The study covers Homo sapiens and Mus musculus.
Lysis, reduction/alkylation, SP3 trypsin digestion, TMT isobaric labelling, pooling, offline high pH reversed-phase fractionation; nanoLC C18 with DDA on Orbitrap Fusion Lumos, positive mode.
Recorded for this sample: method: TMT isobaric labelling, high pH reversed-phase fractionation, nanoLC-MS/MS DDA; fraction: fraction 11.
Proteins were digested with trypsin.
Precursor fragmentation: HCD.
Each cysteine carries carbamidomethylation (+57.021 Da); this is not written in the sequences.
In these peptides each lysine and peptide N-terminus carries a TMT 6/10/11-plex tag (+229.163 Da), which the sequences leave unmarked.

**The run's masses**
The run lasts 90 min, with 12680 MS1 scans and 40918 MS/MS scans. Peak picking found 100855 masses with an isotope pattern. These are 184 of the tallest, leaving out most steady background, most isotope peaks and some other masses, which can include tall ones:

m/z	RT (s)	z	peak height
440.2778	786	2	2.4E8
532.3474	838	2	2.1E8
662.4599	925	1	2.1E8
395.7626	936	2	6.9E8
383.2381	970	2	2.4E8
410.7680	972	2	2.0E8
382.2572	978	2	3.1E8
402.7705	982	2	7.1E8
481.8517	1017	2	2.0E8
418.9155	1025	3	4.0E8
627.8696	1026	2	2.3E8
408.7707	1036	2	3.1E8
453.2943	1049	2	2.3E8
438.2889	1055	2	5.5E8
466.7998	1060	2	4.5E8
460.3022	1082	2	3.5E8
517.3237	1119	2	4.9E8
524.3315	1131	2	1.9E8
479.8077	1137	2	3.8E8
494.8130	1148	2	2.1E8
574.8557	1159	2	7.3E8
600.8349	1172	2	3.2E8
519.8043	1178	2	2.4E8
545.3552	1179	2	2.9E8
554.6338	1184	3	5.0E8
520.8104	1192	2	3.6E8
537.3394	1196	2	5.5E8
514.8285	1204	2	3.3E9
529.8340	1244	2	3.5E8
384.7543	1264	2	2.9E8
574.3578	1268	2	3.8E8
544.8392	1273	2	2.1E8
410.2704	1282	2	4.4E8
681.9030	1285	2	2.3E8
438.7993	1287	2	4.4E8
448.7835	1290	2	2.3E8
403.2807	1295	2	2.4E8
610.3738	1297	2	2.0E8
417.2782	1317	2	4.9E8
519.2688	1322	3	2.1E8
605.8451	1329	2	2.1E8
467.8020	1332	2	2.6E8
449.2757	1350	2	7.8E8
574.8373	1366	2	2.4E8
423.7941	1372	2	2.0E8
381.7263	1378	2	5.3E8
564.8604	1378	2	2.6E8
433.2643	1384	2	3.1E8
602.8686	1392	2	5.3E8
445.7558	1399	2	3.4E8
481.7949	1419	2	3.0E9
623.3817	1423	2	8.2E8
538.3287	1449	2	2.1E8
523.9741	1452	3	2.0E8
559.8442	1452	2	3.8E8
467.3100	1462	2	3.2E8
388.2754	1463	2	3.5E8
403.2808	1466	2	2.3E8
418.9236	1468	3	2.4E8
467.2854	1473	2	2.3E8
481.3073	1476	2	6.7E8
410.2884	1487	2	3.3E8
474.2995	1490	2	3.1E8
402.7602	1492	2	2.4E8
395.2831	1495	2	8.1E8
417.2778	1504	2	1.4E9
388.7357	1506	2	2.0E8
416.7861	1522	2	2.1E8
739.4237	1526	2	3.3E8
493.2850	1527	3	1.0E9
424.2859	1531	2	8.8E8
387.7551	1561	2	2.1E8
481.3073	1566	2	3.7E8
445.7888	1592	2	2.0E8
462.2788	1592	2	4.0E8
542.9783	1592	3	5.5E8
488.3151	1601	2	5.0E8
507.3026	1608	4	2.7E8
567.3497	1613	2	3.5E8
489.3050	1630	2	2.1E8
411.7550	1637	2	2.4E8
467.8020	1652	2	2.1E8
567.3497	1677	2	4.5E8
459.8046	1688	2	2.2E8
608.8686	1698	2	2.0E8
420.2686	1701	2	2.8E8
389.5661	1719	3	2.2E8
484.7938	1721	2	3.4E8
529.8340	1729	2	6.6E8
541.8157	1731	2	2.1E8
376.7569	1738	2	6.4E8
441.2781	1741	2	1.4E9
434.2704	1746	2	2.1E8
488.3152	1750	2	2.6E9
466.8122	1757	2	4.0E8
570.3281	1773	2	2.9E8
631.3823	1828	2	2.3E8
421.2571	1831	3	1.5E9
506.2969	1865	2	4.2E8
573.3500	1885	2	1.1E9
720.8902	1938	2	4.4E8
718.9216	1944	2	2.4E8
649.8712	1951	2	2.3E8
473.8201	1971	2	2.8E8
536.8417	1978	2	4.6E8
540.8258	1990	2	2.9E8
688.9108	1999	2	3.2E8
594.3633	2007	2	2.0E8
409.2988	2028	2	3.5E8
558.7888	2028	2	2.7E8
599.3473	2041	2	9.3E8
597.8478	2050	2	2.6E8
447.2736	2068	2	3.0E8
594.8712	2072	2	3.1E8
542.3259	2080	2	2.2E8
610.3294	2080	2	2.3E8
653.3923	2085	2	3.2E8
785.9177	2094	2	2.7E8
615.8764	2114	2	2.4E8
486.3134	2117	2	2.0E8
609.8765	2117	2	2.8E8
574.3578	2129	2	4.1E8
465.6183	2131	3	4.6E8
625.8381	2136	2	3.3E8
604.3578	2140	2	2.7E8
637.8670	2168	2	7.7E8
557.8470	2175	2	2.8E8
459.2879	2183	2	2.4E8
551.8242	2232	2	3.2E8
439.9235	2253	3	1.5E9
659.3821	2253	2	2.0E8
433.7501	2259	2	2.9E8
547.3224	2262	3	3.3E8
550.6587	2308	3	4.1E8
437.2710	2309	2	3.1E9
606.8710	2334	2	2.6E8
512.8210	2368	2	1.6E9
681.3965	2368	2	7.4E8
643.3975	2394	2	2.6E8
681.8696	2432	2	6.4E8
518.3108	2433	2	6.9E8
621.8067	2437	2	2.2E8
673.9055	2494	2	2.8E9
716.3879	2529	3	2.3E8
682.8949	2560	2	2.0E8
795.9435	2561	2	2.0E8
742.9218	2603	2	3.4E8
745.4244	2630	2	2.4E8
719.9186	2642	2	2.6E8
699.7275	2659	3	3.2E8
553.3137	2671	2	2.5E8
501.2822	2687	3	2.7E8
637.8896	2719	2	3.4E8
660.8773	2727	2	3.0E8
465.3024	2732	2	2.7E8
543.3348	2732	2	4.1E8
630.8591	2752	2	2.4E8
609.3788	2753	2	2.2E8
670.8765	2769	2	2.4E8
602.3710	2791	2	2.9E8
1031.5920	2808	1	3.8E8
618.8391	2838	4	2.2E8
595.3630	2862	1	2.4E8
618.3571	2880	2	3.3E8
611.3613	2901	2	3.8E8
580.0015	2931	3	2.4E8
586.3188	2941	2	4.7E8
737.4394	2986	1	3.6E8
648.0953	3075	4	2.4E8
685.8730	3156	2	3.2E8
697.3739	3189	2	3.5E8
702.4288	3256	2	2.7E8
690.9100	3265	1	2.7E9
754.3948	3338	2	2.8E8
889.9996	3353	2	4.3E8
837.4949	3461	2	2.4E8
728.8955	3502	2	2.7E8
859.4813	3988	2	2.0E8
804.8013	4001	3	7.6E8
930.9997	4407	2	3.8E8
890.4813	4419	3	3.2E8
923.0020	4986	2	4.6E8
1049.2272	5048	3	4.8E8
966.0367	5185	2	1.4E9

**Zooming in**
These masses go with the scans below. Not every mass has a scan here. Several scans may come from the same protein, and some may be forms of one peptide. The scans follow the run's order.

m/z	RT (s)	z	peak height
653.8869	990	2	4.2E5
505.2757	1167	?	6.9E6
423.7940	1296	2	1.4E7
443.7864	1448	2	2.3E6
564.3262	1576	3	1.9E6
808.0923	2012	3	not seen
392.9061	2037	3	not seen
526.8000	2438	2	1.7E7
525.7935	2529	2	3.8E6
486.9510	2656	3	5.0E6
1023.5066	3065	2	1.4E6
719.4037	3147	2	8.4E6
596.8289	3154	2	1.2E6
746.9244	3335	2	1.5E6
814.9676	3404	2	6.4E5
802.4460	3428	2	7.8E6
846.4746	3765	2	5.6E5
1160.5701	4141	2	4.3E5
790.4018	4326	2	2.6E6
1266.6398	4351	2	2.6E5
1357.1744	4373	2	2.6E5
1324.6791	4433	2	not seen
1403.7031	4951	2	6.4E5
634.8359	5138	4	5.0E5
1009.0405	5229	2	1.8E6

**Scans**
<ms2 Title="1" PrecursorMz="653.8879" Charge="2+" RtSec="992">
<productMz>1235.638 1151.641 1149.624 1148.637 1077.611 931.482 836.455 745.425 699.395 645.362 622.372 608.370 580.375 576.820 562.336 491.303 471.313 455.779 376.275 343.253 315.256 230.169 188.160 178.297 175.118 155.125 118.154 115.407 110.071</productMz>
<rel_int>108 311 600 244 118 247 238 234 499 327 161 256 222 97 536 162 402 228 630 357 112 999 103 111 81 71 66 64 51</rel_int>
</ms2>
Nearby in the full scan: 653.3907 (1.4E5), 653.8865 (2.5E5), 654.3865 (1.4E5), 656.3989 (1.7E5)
Sequence: LQHHADK, probability 0.99
Matched peaks: 110.07 is imm. H, 230.17 is whole tag, 315.26 is a1, 343.25 is b1, 376.28 is y1, 471.31 is b2, 491.30 is y2, 562.34 is y3, 580.38 is a3, 608.37 is b3, 645.36 is p-NH3++, 699.40 is y4, 745.43 is b4, 836.46 is y5, 931.48 is b6

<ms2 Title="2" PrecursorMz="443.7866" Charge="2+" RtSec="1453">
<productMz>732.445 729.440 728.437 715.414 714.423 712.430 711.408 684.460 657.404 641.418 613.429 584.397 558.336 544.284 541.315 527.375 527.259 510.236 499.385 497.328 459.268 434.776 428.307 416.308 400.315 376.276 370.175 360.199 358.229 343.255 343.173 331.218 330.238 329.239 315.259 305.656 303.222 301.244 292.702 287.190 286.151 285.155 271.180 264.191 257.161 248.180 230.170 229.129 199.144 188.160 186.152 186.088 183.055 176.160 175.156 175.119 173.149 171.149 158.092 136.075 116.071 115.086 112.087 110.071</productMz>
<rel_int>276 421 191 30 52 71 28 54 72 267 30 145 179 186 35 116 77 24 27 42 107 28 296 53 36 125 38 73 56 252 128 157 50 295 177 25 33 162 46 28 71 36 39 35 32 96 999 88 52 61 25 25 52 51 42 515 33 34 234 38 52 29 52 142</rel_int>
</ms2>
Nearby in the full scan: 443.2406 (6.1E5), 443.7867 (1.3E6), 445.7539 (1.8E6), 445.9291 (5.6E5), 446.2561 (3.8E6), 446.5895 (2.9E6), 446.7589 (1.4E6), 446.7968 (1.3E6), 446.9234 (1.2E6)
Sequence: VVVGGAR, probability 0.99
Matched peaks: 112.09 is imm. R-NH3, 158.09 is y1-NH3, 175.12 is y1, 186.09 is internal GGA, 229.13 is y2-NH3, 230.17 is whole tag, 285.16 is internal VGGA, 286.15 is y3-NH3, 301.24 is a1, 329.24 is b1, 343.17 is y4-NH3, 360.20 is y4, 400.32 is a2, 428.31 is b2, 459.27 is y5, 499.39 is a3, 527.38 is b3, 541.32 is y6-NH3, 558.34 is y6, 584.40 is b4, 641.42 is b5

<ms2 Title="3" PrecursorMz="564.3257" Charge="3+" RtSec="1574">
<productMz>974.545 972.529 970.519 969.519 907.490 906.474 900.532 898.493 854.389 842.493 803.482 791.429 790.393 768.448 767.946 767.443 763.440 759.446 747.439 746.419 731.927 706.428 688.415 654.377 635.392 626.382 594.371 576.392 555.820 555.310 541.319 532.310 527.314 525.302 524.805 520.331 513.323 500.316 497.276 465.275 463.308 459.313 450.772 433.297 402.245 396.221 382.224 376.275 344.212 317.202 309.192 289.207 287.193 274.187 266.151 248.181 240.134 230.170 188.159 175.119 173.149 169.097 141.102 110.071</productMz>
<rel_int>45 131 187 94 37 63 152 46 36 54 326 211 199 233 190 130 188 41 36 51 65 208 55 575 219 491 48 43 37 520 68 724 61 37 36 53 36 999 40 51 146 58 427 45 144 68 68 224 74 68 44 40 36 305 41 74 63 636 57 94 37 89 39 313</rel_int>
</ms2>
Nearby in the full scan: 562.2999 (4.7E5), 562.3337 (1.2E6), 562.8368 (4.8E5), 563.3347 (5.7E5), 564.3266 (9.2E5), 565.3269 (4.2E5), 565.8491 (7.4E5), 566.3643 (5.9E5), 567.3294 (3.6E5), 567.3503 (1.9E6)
Sequence: GGPNVHPPAATSK, probability 0.99
Matched peaks: 110.07 is imm. H, 230.17 is whole tag, 240.13 is internal PAA, 266.15 is internal PPA, 287.19 is b1, 309.19 is y4-H2O++, 344.21 is b2, 376.28 is y1, 396.22 is b6++, 402.25 is y6++, 450.77 is y7++, 463.31 is y2, 527.31 is a4, 555.31 is b4, 626.38 is a5, 635.39 is y4, 654.38 is b5, 688.42 is y5-H2O, 706.43 is y5, 763.44 is a6, 791.43 is b6, 803.48 is y6, 900.53 is y7

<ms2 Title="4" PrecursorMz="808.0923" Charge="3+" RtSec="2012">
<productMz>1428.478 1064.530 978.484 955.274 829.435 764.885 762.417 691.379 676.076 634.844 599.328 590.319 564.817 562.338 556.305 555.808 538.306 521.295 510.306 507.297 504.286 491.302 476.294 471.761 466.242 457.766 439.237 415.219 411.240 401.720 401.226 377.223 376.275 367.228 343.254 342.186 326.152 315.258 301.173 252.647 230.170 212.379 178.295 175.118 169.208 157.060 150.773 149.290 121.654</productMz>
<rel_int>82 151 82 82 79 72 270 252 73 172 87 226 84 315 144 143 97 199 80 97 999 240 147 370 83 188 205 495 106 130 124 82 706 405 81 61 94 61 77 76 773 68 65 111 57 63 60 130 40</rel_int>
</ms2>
Sequence: HHPPMLVSSAASSQAEADK via the M+1 peak, probability 0.99
Matched peaks: 230.17 is whole tag, 252.65 is b2++, 301.17 is b3++, 326.15 is internal PPM, 342.19 is internal PML, 367.23 is b1, 376.28 is y1, 415.22 is b5++, 439.24 is internal PPML, 471.76 is b6++, 476.29 is a2, 491.30 is y2, 504.29 is b2, 521.30 is b7++, 538.31 is internal PPMLV, 555.81 is b8-H2O++, 556.31 is b8-H2O++ isotope, 562.34 is y3, 564.82 is b8++, 634.84 is b10-H2O++, 691.38 is y4, 762.42 is y5, 829.44 is b5, 1064.53 is y8

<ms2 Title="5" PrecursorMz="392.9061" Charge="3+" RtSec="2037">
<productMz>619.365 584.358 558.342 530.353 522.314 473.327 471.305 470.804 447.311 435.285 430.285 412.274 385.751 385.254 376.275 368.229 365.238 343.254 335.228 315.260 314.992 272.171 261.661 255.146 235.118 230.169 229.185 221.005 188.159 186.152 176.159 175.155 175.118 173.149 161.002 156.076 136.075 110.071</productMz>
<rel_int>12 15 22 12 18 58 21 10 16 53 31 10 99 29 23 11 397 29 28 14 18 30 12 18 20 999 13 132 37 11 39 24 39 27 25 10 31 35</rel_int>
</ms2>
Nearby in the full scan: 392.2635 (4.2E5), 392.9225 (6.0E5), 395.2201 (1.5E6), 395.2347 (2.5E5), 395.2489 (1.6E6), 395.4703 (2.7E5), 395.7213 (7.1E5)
Sequence: LSQPHLPR, probability 0.90
Matched peaks: 110.07 is imm. H, 175.12 is y1, 230.17 is whole tag, 255.15 is y2-NH3, 261.66 is y4++, 272.17 is y2, 315.26 is a1, 343.25 is b1, 368.23 is y3-NH3, 385.25 is y3, 412.27 is b2-H2O, 430.29 is b2, 522.31 is y4, 530.35 is a3, 558.34 is b3, 619.37 is y5

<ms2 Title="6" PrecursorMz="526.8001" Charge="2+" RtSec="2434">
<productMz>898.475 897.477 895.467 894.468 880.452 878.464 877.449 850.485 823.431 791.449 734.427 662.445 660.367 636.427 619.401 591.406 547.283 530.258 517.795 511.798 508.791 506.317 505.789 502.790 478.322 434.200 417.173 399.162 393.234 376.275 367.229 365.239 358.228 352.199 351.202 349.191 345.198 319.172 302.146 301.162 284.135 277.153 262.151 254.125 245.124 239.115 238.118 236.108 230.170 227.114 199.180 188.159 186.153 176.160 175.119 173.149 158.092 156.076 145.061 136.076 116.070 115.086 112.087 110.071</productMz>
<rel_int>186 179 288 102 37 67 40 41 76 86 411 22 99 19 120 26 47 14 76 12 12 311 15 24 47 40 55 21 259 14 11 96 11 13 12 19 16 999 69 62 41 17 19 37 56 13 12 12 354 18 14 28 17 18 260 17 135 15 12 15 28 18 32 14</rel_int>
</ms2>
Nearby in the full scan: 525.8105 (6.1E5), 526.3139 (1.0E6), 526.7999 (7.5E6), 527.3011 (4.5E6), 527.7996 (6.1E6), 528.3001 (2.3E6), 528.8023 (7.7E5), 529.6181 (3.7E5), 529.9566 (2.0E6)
Sequence: YLIDGSR, probability 0.99
Matched peaks: 112.09 is imm. R-NH3, 136.08 is imm. Y, 145.06 is internal GS, 158.09 is y1-NH3, 175.12 is y1, 230.17 is whole tag, 245.12 is y2-NH3, 262.15 is y2, 301.16 is y3-H2O, 302.15 is y3-NH3, 319.17 is y3, 365.24 is a1, 393.23 is b1, 417.17 is y4-NH3, 434.20 is y4, 478.32 is a2, 506.32 is b2, 517.80 is p-H2O++, 530.26 is y5-NH3, 547.28 is y5, 591.41 is a3, 619.40 is b3, 660.37 is y6, 734.43 is b4, 791.45 is b5

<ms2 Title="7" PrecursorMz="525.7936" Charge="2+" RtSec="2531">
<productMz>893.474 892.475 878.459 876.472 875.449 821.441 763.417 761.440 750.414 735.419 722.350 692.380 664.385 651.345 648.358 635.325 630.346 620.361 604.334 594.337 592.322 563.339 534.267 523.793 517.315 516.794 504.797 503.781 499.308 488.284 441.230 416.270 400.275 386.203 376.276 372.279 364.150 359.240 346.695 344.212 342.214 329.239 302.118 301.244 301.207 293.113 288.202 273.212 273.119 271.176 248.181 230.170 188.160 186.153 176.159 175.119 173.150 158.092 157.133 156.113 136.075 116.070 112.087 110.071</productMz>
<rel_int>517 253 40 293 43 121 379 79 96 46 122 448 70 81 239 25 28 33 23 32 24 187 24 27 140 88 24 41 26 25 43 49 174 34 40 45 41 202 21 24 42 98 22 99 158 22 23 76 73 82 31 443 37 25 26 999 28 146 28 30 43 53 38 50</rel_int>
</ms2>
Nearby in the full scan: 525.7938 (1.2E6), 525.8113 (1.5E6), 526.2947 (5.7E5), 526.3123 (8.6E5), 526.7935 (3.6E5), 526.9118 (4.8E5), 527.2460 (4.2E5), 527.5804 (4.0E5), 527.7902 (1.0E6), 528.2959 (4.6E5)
Sequence: VSTMLDR, probability 0.98
Matched peaks: 112.09 is imm. R-NH3, 158.09 is y1-NH3, 175.12 is y1, 230.17 is whole tag, 273.12 is y2-NH3, 301.24 is a1, 329.24 is b1, 386.20 is y3-NH3, 416.27 is b2, 499.31 is b3-H2O, 516.79 is p-H2O++, 517.32 is b3, 534.27 is y4, 620.36 is a4, 630.35 is b4-H2O, 635.33 is y5, 648.36 is b4, 722.35 is y6, 761.44 is b5, 876.47 is b6

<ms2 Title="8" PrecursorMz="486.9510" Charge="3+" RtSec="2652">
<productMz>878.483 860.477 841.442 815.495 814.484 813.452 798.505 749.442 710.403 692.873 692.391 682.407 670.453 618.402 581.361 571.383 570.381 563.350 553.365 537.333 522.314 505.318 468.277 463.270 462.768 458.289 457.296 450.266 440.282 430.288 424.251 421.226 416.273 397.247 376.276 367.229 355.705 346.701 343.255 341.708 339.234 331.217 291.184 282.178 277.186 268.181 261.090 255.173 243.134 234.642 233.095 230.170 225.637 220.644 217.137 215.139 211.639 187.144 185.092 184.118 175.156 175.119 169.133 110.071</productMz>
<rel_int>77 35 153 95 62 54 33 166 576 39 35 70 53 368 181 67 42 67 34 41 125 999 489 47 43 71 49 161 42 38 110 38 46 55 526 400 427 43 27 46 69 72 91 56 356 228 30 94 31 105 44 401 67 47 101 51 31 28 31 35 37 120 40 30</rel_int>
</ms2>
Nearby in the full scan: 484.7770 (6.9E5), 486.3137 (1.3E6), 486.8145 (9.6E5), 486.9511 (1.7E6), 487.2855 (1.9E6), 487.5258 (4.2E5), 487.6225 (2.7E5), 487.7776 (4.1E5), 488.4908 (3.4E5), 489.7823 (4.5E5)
Sequence: HTIEMIEK, probability 0.99
Matched peaks: 110.07 is imm. H, 184.12 is b1++, 187.14 is internal TI-CO, 215.14 is internal TI, 225.64 is b2-H2O++, 230.17 is whole tag, 233.10 is internal EM-CO, 234.64 is b2++, 243.13 is internal IE, 261.09 is internal EM, 282.18 is b3-H2O++, 291.18 is b3++, 339.23 is a1, 346.70 is b4-H2O++, 355.71 is b4++, 367.23 is b1, 376.28 is y1, 421.23 is b5++, 440.28 is a2, 450.27 is b2-H2O, 468.28 is b2, 505.32 is y2, 553.37 is a3, 563.35 is b3-H2O, 581.36 is b3, 618.40 is y3, 682.41 is a4, 692.39 is b4-H2O, 710.40 is b4, 749.44 is y4, 813.45 is a5, 841.44 is b5, 860.48 is y5-H2O, 878.48 is y5

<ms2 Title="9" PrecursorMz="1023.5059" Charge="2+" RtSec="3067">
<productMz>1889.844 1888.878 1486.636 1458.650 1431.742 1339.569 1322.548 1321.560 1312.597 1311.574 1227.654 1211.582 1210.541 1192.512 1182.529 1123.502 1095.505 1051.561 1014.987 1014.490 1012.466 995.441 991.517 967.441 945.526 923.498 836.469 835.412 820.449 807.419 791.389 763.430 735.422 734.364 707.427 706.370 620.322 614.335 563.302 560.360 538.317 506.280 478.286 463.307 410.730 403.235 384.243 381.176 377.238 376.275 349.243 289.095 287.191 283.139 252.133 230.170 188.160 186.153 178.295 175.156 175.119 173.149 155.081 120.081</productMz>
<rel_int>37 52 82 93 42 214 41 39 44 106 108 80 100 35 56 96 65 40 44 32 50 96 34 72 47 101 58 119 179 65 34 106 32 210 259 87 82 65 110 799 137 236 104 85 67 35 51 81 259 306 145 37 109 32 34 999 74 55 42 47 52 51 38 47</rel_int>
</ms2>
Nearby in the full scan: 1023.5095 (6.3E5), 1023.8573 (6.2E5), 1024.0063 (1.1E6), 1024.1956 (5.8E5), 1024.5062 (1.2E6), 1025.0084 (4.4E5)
Sequence: FEGGNTCQSEFPSK, probability 0.99
Matched peaks: 120.08 is imm. F, 230.17 is whole tag, 289.10 is internal CQ, 349.24 is a1, 376.28 is y1, 377.24 is b1, 463.31 is y2, 478.29 is a2, 506.28 is b2, 560.36 is y3, 563.30 is b3, 620.32 is b4, 706.37 is a5, 707.43 is y4, 734.36 is b5, 807.42 is a6, 835.41 is b6, 836.47 is y5, 923.50 is y6, 967.44 is a7, 995.44 is b7, 1014.49 is p-H2O++, 1014.99 is p-NH3++, 1051.56 is y7, 1095.51 is a8, 1123.50 is b8, 1192.51 is b9-H2O, 1210.54 is b9, 1211.58 is y8, 1311.57 is a10, 1321.56 is b10-H2O, 1322.55 is b10-NH3, 1339.57 is b10, 1458.65 is a11, 1486.64 is b11

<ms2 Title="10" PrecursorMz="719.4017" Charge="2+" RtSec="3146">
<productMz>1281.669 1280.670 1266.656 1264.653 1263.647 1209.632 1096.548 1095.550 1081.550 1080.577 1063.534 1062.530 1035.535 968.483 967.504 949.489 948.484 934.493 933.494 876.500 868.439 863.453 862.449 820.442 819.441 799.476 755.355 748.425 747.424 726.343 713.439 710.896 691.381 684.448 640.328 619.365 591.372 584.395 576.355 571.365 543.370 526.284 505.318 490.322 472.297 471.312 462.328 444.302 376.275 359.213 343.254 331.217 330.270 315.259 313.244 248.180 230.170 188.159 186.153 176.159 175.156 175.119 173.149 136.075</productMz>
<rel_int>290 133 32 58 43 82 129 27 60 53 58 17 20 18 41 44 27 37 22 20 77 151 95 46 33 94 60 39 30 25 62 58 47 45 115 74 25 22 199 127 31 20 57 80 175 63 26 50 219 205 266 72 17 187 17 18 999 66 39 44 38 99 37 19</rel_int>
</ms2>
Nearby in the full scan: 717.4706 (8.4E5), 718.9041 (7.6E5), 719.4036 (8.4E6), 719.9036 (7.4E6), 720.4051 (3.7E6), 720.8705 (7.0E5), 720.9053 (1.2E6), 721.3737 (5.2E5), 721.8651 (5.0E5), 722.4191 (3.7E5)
Sequence: LFEQDAEK, probability 0.99
Matched peaks: 230.17 is whole tag, 315.26 is a1, 343.25 is b1, 376.28 is y1, 462.33 is a2, 490.32 is b2, 505.32 is y2, 576.36 is y3, 591.37 is a3, 619.37 is b3, 691.38 is y4, 710.90 is p-NH3++, 747.42 is b4, 819.44 is y5, 862.45 is b5, 933.49 is b6, 948.48 is y6, 1062.53 is b7, 1095.55 is y7

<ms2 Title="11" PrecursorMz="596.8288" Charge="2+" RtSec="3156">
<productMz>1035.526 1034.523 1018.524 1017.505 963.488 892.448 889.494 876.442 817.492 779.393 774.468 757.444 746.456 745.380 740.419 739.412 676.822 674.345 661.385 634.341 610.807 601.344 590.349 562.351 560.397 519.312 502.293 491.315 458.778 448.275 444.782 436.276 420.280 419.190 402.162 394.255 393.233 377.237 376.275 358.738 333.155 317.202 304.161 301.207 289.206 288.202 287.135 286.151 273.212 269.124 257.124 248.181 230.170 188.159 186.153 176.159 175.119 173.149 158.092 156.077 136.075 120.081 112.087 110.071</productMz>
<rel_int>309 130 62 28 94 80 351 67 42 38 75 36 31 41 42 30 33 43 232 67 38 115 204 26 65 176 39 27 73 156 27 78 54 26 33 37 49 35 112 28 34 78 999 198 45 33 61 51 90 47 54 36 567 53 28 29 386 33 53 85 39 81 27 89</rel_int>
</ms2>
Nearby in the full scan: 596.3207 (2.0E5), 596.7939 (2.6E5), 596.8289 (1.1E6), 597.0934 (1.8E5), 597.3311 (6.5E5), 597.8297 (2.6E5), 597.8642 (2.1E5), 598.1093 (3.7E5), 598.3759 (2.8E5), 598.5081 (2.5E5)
Sequence: AFAAALDER, probability 0.99
Matched peaks: 112.09 is imm. R-NH3, 120.08 is imm. F, 158.09 is y1-NH3, 175.12 is y1, 230.17 is whole tag, 273.21 is a1, 286.15 is y2-H2O, 287.14 is y2-NH3, 301.21 is b1, 304.16 is y2, 402.16 is y3-NH3, 419.19 is y3, 420.28 is a2, 448.28 is b2, 491.32 is a3, 519.31 is b3, 562.35 is a4, 590.35 is b4, 661.39 is b5, 674.35 is y6, 745.38 is y7, 774.47 is b6, 889.49 is b7, 892.45 is y8
Apparently also in the isolation window: FAADAIK, 2+, precursor 597.37. Ions: 376.28 is y1, 560.40 is y3, 634.34 is b4, 746.46 is y5, 817.49 is y6

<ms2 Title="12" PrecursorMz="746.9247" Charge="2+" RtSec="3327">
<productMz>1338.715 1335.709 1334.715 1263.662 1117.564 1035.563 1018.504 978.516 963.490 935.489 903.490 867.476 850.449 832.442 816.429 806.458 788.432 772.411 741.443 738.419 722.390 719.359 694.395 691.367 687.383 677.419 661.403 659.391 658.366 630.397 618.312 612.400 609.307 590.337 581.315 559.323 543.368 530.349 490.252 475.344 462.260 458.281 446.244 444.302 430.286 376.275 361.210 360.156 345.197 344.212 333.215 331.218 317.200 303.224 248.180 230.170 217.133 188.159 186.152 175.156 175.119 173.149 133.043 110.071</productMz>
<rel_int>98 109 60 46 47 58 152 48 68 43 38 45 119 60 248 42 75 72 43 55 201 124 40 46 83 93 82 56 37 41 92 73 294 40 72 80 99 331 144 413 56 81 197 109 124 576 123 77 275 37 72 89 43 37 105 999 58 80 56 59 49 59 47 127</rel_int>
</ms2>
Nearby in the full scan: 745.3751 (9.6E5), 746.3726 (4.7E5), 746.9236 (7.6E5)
Sequence: MEQTIADVK, probability 0.99
Matched peaks: 230.17 is whole tag, 333.22 is a1, 361.21 is b1, 376.28 is y1, 462.26 is a2, 475.34 is y2, 490.25 is b2, 618.31 is b3, 661.40 is y4, 691.37 is a4, 719.36 is b4, 832.44 is b5, 1018.50 is b7

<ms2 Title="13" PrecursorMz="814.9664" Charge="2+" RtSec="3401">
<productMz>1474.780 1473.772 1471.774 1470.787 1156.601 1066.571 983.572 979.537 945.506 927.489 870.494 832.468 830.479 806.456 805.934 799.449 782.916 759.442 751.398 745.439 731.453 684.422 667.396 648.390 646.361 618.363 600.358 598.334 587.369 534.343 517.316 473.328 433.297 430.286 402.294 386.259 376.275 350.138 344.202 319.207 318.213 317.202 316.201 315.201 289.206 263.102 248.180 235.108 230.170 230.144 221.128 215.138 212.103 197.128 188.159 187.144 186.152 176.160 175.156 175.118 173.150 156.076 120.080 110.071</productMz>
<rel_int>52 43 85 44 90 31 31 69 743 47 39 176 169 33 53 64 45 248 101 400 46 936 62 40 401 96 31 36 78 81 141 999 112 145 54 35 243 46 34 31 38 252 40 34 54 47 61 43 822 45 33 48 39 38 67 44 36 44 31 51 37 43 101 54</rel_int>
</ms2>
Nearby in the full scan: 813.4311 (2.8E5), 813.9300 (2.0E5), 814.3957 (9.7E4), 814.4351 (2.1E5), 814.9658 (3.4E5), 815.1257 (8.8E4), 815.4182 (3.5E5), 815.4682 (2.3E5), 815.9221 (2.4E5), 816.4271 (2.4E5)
Sequence: SLSELADPNPK, probability 0.99
Matched peaks: 212.10 is internal PN, 230.17 is whole tag, 289.21 is a1, 317.20 is b1, 376.28 is y1, 402.29 is a2, 430.29 is b2, 473.33 is y2, 517.32 is b3, 587.37 is y3, 618.36 is a4, 646.36 is b4, 667.40 is y4-NH3, 684.42 is y4, 731.45 is a5, 759.44 is b5, 799.45 is y5, 806.46 is p-NH3++, 830.48 is b6, 870.49 is y6, 927.49 is b7-H2O, 945.51 is b7, 983.57 is y7, 1156.60 is b9

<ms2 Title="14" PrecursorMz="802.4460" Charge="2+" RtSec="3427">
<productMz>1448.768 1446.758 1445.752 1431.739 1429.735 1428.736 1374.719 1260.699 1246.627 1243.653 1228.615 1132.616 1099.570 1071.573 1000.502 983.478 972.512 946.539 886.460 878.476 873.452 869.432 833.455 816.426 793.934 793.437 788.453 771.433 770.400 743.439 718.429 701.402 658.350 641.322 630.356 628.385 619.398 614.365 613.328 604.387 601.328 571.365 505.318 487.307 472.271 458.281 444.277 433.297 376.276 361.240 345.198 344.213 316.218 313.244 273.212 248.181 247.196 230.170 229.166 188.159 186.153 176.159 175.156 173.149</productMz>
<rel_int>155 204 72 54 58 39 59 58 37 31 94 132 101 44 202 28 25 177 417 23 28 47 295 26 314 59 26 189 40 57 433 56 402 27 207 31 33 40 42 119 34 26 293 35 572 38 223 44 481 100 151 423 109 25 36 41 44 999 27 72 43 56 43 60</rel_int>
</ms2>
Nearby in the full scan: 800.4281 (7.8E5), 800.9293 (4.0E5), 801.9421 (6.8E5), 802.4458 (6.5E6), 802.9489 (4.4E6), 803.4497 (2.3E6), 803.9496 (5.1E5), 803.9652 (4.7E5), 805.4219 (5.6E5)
Sequence: NQWIDNVEK, probability 0.99
Matched peaks: 230.17 is whole tag, 316.22 is a1, 344.21 is b1, 376.28 is y1, 444.28 is a2, 472.27 is b2, 487.31 is y2-H2O, 505.32 is y2, 604.39 is y3, 630.36 is a3, 641.32 is b3-NH3, 658.35 is b3, 701.40 is y4-NH3, 718.43 is y4, 743.44 is a4, 771.43 is b4, 793.44 is p-H2O++, 793.93 is p-NH3++, 816.43 is y5-NH3, 833.46 is y5, 869.43 is b5-NH3, 886.46 is b5, 946.54 is y6, 972.51 is a6, 983.48 is b6-NH3, 1000.50 is b6, 1071.57 is a7, 1099.57 is b7, 1132.62 is y7, 1228.62 is b8, 1243.65 is y8-NH3

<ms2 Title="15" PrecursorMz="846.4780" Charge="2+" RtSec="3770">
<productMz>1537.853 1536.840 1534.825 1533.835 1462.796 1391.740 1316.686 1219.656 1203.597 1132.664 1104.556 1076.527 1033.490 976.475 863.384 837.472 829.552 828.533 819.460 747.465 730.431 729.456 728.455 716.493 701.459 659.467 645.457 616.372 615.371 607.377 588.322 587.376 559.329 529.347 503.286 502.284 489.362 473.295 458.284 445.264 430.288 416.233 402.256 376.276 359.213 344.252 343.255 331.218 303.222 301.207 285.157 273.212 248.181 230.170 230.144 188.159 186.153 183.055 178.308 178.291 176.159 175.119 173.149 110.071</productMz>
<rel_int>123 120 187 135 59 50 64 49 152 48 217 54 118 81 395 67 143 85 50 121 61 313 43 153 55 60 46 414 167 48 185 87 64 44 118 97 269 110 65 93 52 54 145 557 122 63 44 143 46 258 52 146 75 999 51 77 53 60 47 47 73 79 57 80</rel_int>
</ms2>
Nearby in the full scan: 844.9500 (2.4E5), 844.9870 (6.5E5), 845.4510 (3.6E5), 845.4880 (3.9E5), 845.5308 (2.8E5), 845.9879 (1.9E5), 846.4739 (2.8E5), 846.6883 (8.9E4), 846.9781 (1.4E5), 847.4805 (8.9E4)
Sequence: ATADCDLGAVLK, probability 0.90
Matched peaks: 230.17 is whole tag, 273.21 is a1, 301.21 is b1, 376.28 is y1, 402.26 is b2, 473.30 is b3, 489.36 is y2, 588.32 is b4, 659.47 is y4, 716.49 is y5, 837.47 is p-H2O++, 863.38 is b6, 976.48 is b7, 1033.49 is b8, 1203.60 is b10, 1219.66 is y9, 1316.69 is b11, 1391.74 is y11

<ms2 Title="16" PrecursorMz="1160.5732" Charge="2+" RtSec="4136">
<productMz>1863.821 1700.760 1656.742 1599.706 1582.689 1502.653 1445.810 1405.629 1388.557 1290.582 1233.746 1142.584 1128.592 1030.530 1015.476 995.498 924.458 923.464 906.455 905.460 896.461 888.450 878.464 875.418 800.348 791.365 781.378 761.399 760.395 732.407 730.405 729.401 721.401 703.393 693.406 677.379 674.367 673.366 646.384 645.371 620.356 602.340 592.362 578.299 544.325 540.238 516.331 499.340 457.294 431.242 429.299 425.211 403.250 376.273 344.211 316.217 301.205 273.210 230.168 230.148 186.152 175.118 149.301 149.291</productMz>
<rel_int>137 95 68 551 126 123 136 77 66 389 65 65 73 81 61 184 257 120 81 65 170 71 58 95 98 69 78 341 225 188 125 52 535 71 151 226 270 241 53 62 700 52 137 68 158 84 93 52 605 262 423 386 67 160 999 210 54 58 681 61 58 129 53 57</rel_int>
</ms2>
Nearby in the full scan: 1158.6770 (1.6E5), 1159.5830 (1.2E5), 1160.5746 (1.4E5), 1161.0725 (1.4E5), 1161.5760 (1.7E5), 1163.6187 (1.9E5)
Sequence: NIYTPPDSSTSFIQDYSR, probability 0.99
Matched peaks: 175.12 is y1, 230.17 is whole tag, 316.22 is a1, 344.21 is b1, 425.21 is y3, 429.30 is a2, 457.29 is b2, 540.24 is y4, 592.36 is a3, 602.34 is b3-H2O, 620.36 is b3, 693.41 is a4, 703.39 is b4-H2O, 721.40 is b4, 781.38 is y6, 791.37 is y14-H2O++, 1015.48 is y8, 1030.53 is b7, 1290.58 is y11, 1502.65 is y13, 1582.69 is y14-NH3, 1599.71 is y14, 1700.76 is y15, 1863.82 is y16

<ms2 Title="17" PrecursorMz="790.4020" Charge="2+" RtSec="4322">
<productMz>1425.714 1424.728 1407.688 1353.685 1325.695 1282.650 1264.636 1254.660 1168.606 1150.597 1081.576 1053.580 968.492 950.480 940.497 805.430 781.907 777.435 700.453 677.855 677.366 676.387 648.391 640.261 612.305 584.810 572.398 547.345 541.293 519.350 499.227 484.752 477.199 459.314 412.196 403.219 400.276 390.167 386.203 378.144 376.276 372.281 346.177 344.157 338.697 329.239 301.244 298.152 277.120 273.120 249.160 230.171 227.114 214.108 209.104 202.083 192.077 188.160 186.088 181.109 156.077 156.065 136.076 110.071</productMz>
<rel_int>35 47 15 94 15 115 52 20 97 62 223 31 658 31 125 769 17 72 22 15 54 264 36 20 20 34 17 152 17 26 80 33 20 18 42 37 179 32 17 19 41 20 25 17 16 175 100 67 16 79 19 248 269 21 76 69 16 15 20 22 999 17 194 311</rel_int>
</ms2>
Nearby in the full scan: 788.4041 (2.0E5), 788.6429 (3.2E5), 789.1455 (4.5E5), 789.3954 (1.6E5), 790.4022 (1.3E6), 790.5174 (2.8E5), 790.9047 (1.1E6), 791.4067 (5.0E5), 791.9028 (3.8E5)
Sequence: VAFEEYISNAAH, probability 0.99
Matched peaks: 110.07 is imm. H, 136.08 is imm. Y, 156.08 is y1, 186.09 is internal NA, 202.08 is internal SN, 209.10 is y2-H2O, 227.11 is y2, 230.17 is whole tag, 273.12 is internal SNA, 277.12 is internal FE, 298.15 is y3, 301.24 is a1, 329.24 is b1, 344.16 is internal SNAA, 372.28 is a2, 386.20 is internal ISNA, 400.28 is b2, 412.20 is y4, 477.20 is internal AFEE, 499.23 is y5, 519.35 is a3, 547.35 is b3, 612.31 is y6, 648.39 is a4, 676.39 is b4, 777.44 is a5, 805.43 is b5, 940.50 is a6, 950.48 is b6-H2O, 968.49 is b6, 1053.58 is a7, 1081.58 is b7, 1150.60 is b8-H2O, 1168.61 is b8, 1254.66 is a9, 1264.64 is b9-H2O, 1282.65 is b9, 1325.70 is a10, 1353.69 is b10, 1407.69 is b11-NH3, 1424.73 is b11

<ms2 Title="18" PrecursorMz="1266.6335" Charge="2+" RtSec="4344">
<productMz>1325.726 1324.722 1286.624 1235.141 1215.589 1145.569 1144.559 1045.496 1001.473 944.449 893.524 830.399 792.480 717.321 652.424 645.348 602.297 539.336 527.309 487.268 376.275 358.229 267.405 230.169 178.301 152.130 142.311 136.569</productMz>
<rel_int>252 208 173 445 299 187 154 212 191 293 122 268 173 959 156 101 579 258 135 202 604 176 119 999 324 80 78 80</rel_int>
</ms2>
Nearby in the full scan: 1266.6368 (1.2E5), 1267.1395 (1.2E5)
Sequence: GAEDDLNTVAAGTM(ox)TGMLYK, probability 0.55; alternatively GAEDDLNTVAAGTMTGM(ox)LYK, probability 0.35
Localization is not certain.
Matched peaks, assuming the first: 230.17 is whole tag, 358.23 is b2, 376.28 is y1, 487.27 is b3, 539.34 is y2, 602.30 is b4, 652.42 is y3, 717.32 is b5, 830.40 is b6, 944.45 is b7, 1045.50 is b8, 1144.56 is b9, 1145.57 is b9 isotope, 1215.59 is b10, 1286.62 is b11

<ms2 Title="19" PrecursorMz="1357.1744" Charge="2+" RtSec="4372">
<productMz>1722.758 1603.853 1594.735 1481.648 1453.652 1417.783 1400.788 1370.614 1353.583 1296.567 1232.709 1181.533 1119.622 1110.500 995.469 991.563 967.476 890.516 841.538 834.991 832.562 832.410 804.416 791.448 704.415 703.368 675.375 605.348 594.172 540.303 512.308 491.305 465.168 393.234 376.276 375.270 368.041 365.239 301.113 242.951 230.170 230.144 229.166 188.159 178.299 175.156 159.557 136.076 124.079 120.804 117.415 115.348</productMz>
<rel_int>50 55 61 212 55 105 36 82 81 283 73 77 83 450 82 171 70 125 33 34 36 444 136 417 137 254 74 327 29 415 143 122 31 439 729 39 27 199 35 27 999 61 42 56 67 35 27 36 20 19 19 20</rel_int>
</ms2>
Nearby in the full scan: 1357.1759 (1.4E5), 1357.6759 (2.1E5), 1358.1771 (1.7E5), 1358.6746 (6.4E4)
Sequence: YFYEYDADGQLQTVSVNDK, probability 0.99
Matched peaks: 136.08 is imm. Y, 230.17 is whole tag, 301.11 is internal DGQ, 365.24 is a1, 376.28 is y1, 393.23 is b1, 491.31 is y2, 512.31 is a2, 540.30 is b2, 605.35 is y3, 675.38 is a3, 703.37 is b3, 704.42 is y4, 791.45 is y5, 804.42 is a4, 832.41 is b4, 890.52 is y6, 967.48 is a5, 991.56 is y7, 995.47 is b5, 1110.50 is b6, 1119.62 is y8, 1181.53 is b7, 1232.71 is y9, 1296.57 is b8, 1353.58 is b9, 1417.78 is y11, 1453.65 is a10, 1481.65 is b10, 1594.74 is b11, 1603.85 is y13

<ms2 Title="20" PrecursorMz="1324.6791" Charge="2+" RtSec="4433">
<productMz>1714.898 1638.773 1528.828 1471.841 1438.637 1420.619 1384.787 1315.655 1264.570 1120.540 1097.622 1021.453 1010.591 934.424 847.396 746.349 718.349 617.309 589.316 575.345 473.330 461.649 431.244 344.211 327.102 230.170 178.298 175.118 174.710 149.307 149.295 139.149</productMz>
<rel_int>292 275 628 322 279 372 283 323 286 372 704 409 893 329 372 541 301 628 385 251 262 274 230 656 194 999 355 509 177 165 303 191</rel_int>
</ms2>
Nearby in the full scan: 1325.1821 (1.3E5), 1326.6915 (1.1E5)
Sequence: NSGEETSSVGSSSISPGPLASLSLR, probability 0.99
Matched peaks: 175.12 is y1, 230.17 is whole tag, 344.21 is b1, 431.24 is b2, 575.35 is y5, 589.32 is a4, 617.31 is b4, 746.35 is b5, 847.40 is b6, 934.42 is b7, 1010.59 is y10, 1021.45 is b8, 1097.62 is y11, 1120.54 is b9, 1264.57 is b11, 1315.66 is p-H2O++, 1384.79 is y14, 1420.62 is b13-H2O, 1438.64 is b13, 1528.83 is y16, 1638.77 is b15

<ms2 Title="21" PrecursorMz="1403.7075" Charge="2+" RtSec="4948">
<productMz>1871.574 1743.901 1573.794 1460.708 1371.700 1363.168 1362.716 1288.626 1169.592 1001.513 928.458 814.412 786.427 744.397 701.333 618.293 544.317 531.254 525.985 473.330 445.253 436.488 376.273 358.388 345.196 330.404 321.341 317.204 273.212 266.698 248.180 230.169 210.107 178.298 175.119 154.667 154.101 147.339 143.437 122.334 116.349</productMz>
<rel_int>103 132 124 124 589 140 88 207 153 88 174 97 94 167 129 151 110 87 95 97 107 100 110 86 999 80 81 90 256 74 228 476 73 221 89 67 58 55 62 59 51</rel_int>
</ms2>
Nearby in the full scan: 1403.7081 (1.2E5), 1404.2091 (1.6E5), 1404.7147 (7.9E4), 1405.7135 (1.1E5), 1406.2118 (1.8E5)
Sequence: N(deam)GESM(ox)LNAGLITASSLQEAEQLQR, probability 0.90
Matched peaks: 175.12 is y1, 230.17 is whole tag, 317.20 is a1, 345.20 is b1, 531.25 is b3, 544.32 is y4, 618.29 is b4, 744.40 is y6, 814.41 is b6-CH4SO, 1001.51 is y8, 1169.59 is b10-CH4SO, 1288.63 is y11, 1371.70 is p-CH4SO++, 1460.71 is y13, 1573.79 is y14, 1743.90 is y16

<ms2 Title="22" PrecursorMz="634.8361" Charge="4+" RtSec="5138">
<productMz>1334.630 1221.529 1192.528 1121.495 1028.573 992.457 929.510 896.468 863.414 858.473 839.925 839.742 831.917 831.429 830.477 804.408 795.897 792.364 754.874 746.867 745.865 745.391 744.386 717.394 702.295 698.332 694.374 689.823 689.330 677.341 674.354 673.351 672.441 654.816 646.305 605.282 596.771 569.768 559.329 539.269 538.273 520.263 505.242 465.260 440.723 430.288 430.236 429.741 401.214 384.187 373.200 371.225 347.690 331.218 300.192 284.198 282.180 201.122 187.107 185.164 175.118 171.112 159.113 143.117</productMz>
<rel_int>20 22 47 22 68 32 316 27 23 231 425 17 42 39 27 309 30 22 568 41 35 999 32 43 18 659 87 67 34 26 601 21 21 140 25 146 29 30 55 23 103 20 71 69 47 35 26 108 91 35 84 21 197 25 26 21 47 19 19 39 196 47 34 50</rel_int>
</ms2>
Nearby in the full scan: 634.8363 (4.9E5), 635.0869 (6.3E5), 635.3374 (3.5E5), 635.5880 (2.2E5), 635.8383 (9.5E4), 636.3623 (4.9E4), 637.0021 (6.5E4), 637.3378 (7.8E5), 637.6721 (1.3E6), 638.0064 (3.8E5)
Sequence: TVEDAIAVLSVAEEADRHPER, probability 0.99
Matched peaks: 143.12 is internal AV-CO, 159.11 is internal SV-CO, 171.11 is internal AV, 175.12 is y1, 187.11 is internal SV, 201.12 is internal LS, 282.18 is internal VLS-H2O, 284.20 is internal IAV, 300.19 is internal VLS, 331.22 is b1, 347.69 is y5++, 371.23 is internal AVLS, 384.19 is y3-NH3, 401.21 is y3, 430.29 is b2, 440.72 is y7++, 505.24 is y8++, 520.26 is y4-H2O, 538.27 is y4, 559.33 is b3, 569.77 is y9++, 596.77 is y10-NH3++, 605.28 is y10++, 646.31 is y11-NH3++, 654.82 is y11++, 674.35 is b4, 677.34 is y5-NH3, 689.33 is y12-H2O++, 689.82 is y12-NH3++, 694.37 is y5, 698.33 is y12++, 717.39 is a5, 745.39 is b5, 745.87 is y13-H2O++, 754.87 is y13++, 792.36 is y6-NH3, 795.90 is y14-NH3++, 804.41 is y14++, 830.48 is a6, 839.93 is y15++, 858.47 is b6, 863.41 is y7-NH3, 896.47 is y16++, 929.51 is b7, 992.46 is y8-NH3, 1028.57 is b8, 1121.50 is y9-NH3, 1192.53 is y10-NH3

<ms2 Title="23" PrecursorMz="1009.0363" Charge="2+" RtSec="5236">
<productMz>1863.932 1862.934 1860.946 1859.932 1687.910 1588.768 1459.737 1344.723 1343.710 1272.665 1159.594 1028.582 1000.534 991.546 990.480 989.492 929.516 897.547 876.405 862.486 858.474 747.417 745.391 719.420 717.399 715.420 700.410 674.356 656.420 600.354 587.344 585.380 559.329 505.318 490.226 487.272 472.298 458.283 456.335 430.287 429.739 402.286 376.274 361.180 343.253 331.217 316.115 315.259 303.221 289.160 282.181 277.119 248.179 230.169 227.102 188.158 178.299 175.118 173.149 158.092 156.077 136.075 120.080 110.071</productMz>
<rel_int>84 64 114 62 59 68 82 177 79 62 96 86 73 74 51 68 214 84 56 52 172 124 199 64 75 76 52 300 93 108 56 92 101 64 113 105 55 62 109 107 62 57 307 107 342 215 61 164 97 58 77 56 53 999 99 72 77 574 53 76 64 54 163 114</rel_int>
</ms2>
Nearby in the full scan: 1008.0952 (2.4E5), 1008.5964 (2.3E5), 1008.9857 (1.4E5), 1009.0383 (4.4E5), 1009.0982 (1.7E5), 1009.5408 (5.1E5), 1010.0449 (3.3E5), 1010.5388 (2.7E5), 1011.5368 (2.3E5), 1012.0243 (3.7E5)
Relative to scan 22, this peptide measures about 519.26 Da lighter. Recurring here: that scan's b2, b3, b4, b5, b6, b7, b8 and y1.
Sequence: TVEDAIAVLSVAEEADR, probability 0.99
Matched peaks: 158.09 is y1-NH3, 175.12 is y1, 230.17 is whole tag, 303.22 is a1, 316.12 is internal EDA, 331.22 is b1, 361.18 is y3, 402.29 is a2, 430.29 is b2, 490.23 is y4, 559.33 is b3, 674.36 is b4, 717.40 is a5, 745.39 is b5, 858.47 is b6, 876.41 is y8, 929.52 is b7, 989.49 is y9, 1000.53 is p-NH3++, 1028.58 is b8, 1159.59 is y11, 1272.67 is y12, 1343.71 is y13

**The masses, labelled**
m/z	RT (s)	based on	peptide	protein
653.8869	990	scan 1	LQHHADK	Trio
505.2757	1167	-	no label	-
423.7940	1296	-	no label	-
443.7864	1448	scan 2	VVVGGAR	Phf3
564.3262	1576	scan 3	GGPNVHPPAATSK	Phf3
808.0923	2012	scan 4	HHPPMLVSSAASSQAEADK via the M+1 peak	Trio
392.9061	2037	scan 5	LSQPHLPR	Phf3
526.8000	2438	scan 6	YLIDGSR	Vcl
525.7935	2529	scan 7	VSTMLDR	Trio
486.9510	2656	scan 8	HTIEMIEK	Phf3
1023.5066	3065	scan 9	FEGGNTCQSEFPSK	Phf3
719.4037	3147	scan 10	LFEQDAEK	Trio (or a close relative)
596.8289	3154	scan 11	AFAAALDER	Trio
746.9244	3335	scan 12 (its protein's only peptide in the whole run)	MEQTIADVK	Cbfa2t2 (rests on one peptide)
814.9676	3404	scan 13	SLSELADPNPK	Psd
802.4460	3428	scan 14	NQWIDNVEK	Vcl
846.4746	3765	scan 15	ATADCDLGAVLK	Pdhx
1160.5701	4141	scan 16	NIYTPPDSSTSFIQDYSR	Tenm1
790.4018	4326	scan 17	VAFEEYISNAAH	Trio
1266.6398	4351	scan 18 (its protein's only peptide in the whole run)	GAEDDLNTVAAGTM(ox)TGMLYK (site uncertain)	Timm23 (or a close relative) (rests on one peptide)
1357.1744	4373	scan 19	YFYEYDADGQLQTVSVNDK	Tenm1
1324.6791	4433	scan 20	NSGEETSSVGSSSISPGPLASLSLR	Phf3
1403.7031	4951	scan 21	N(deam)GESM(ox)LNAGLITASSLQEAEQLQR	Trio
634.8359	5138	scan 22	TVEDAIAVLSVAEEADRHPER	Ccdc124
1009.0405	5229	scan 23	TVEDAIAVLSVAEEADR	Ccdc124

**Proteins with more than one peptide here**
- Scans 1, 4, 7, 10, 11, 17 and 21: 7 peptides of Triple functional domain protein (Trio, Q0KL02). These scans cover residues 218-229, 311-317, 344-351, 432-440, 828-834, 925-948 and 2348-2366 of its 3102 residues. 1 of the peptides could also come from a close relative.
- Scans 2, 3, 5, 8, 9 and 20: 6 peptides of PHD finger protein 3 (Phf3, B2RQG2). These scans cover residues 838-845, 888-900, 1012-1019, 1118-1124, 1515-1539 and 1749-1762 of its 2025 residues.
- Scans 6 and 14: 2 peptides of Vinculin (Vcl, Q64727). These scans cover residues 107-113 and 700-708 of its 1066 residues.
- Scans 16 and 19: 2 peptides of Teneurin-1 (Tenm1, Q9WTS4). These scans cover residues 1941-1958 and 2155-2173 of its 2731 residues.
- Scans 22 and 23: 2 peptides of Coiled-coil domain-containing protein 124 (Ccdc124, Q9D8X2). These scans cover residues 141-161 of its 217 residues.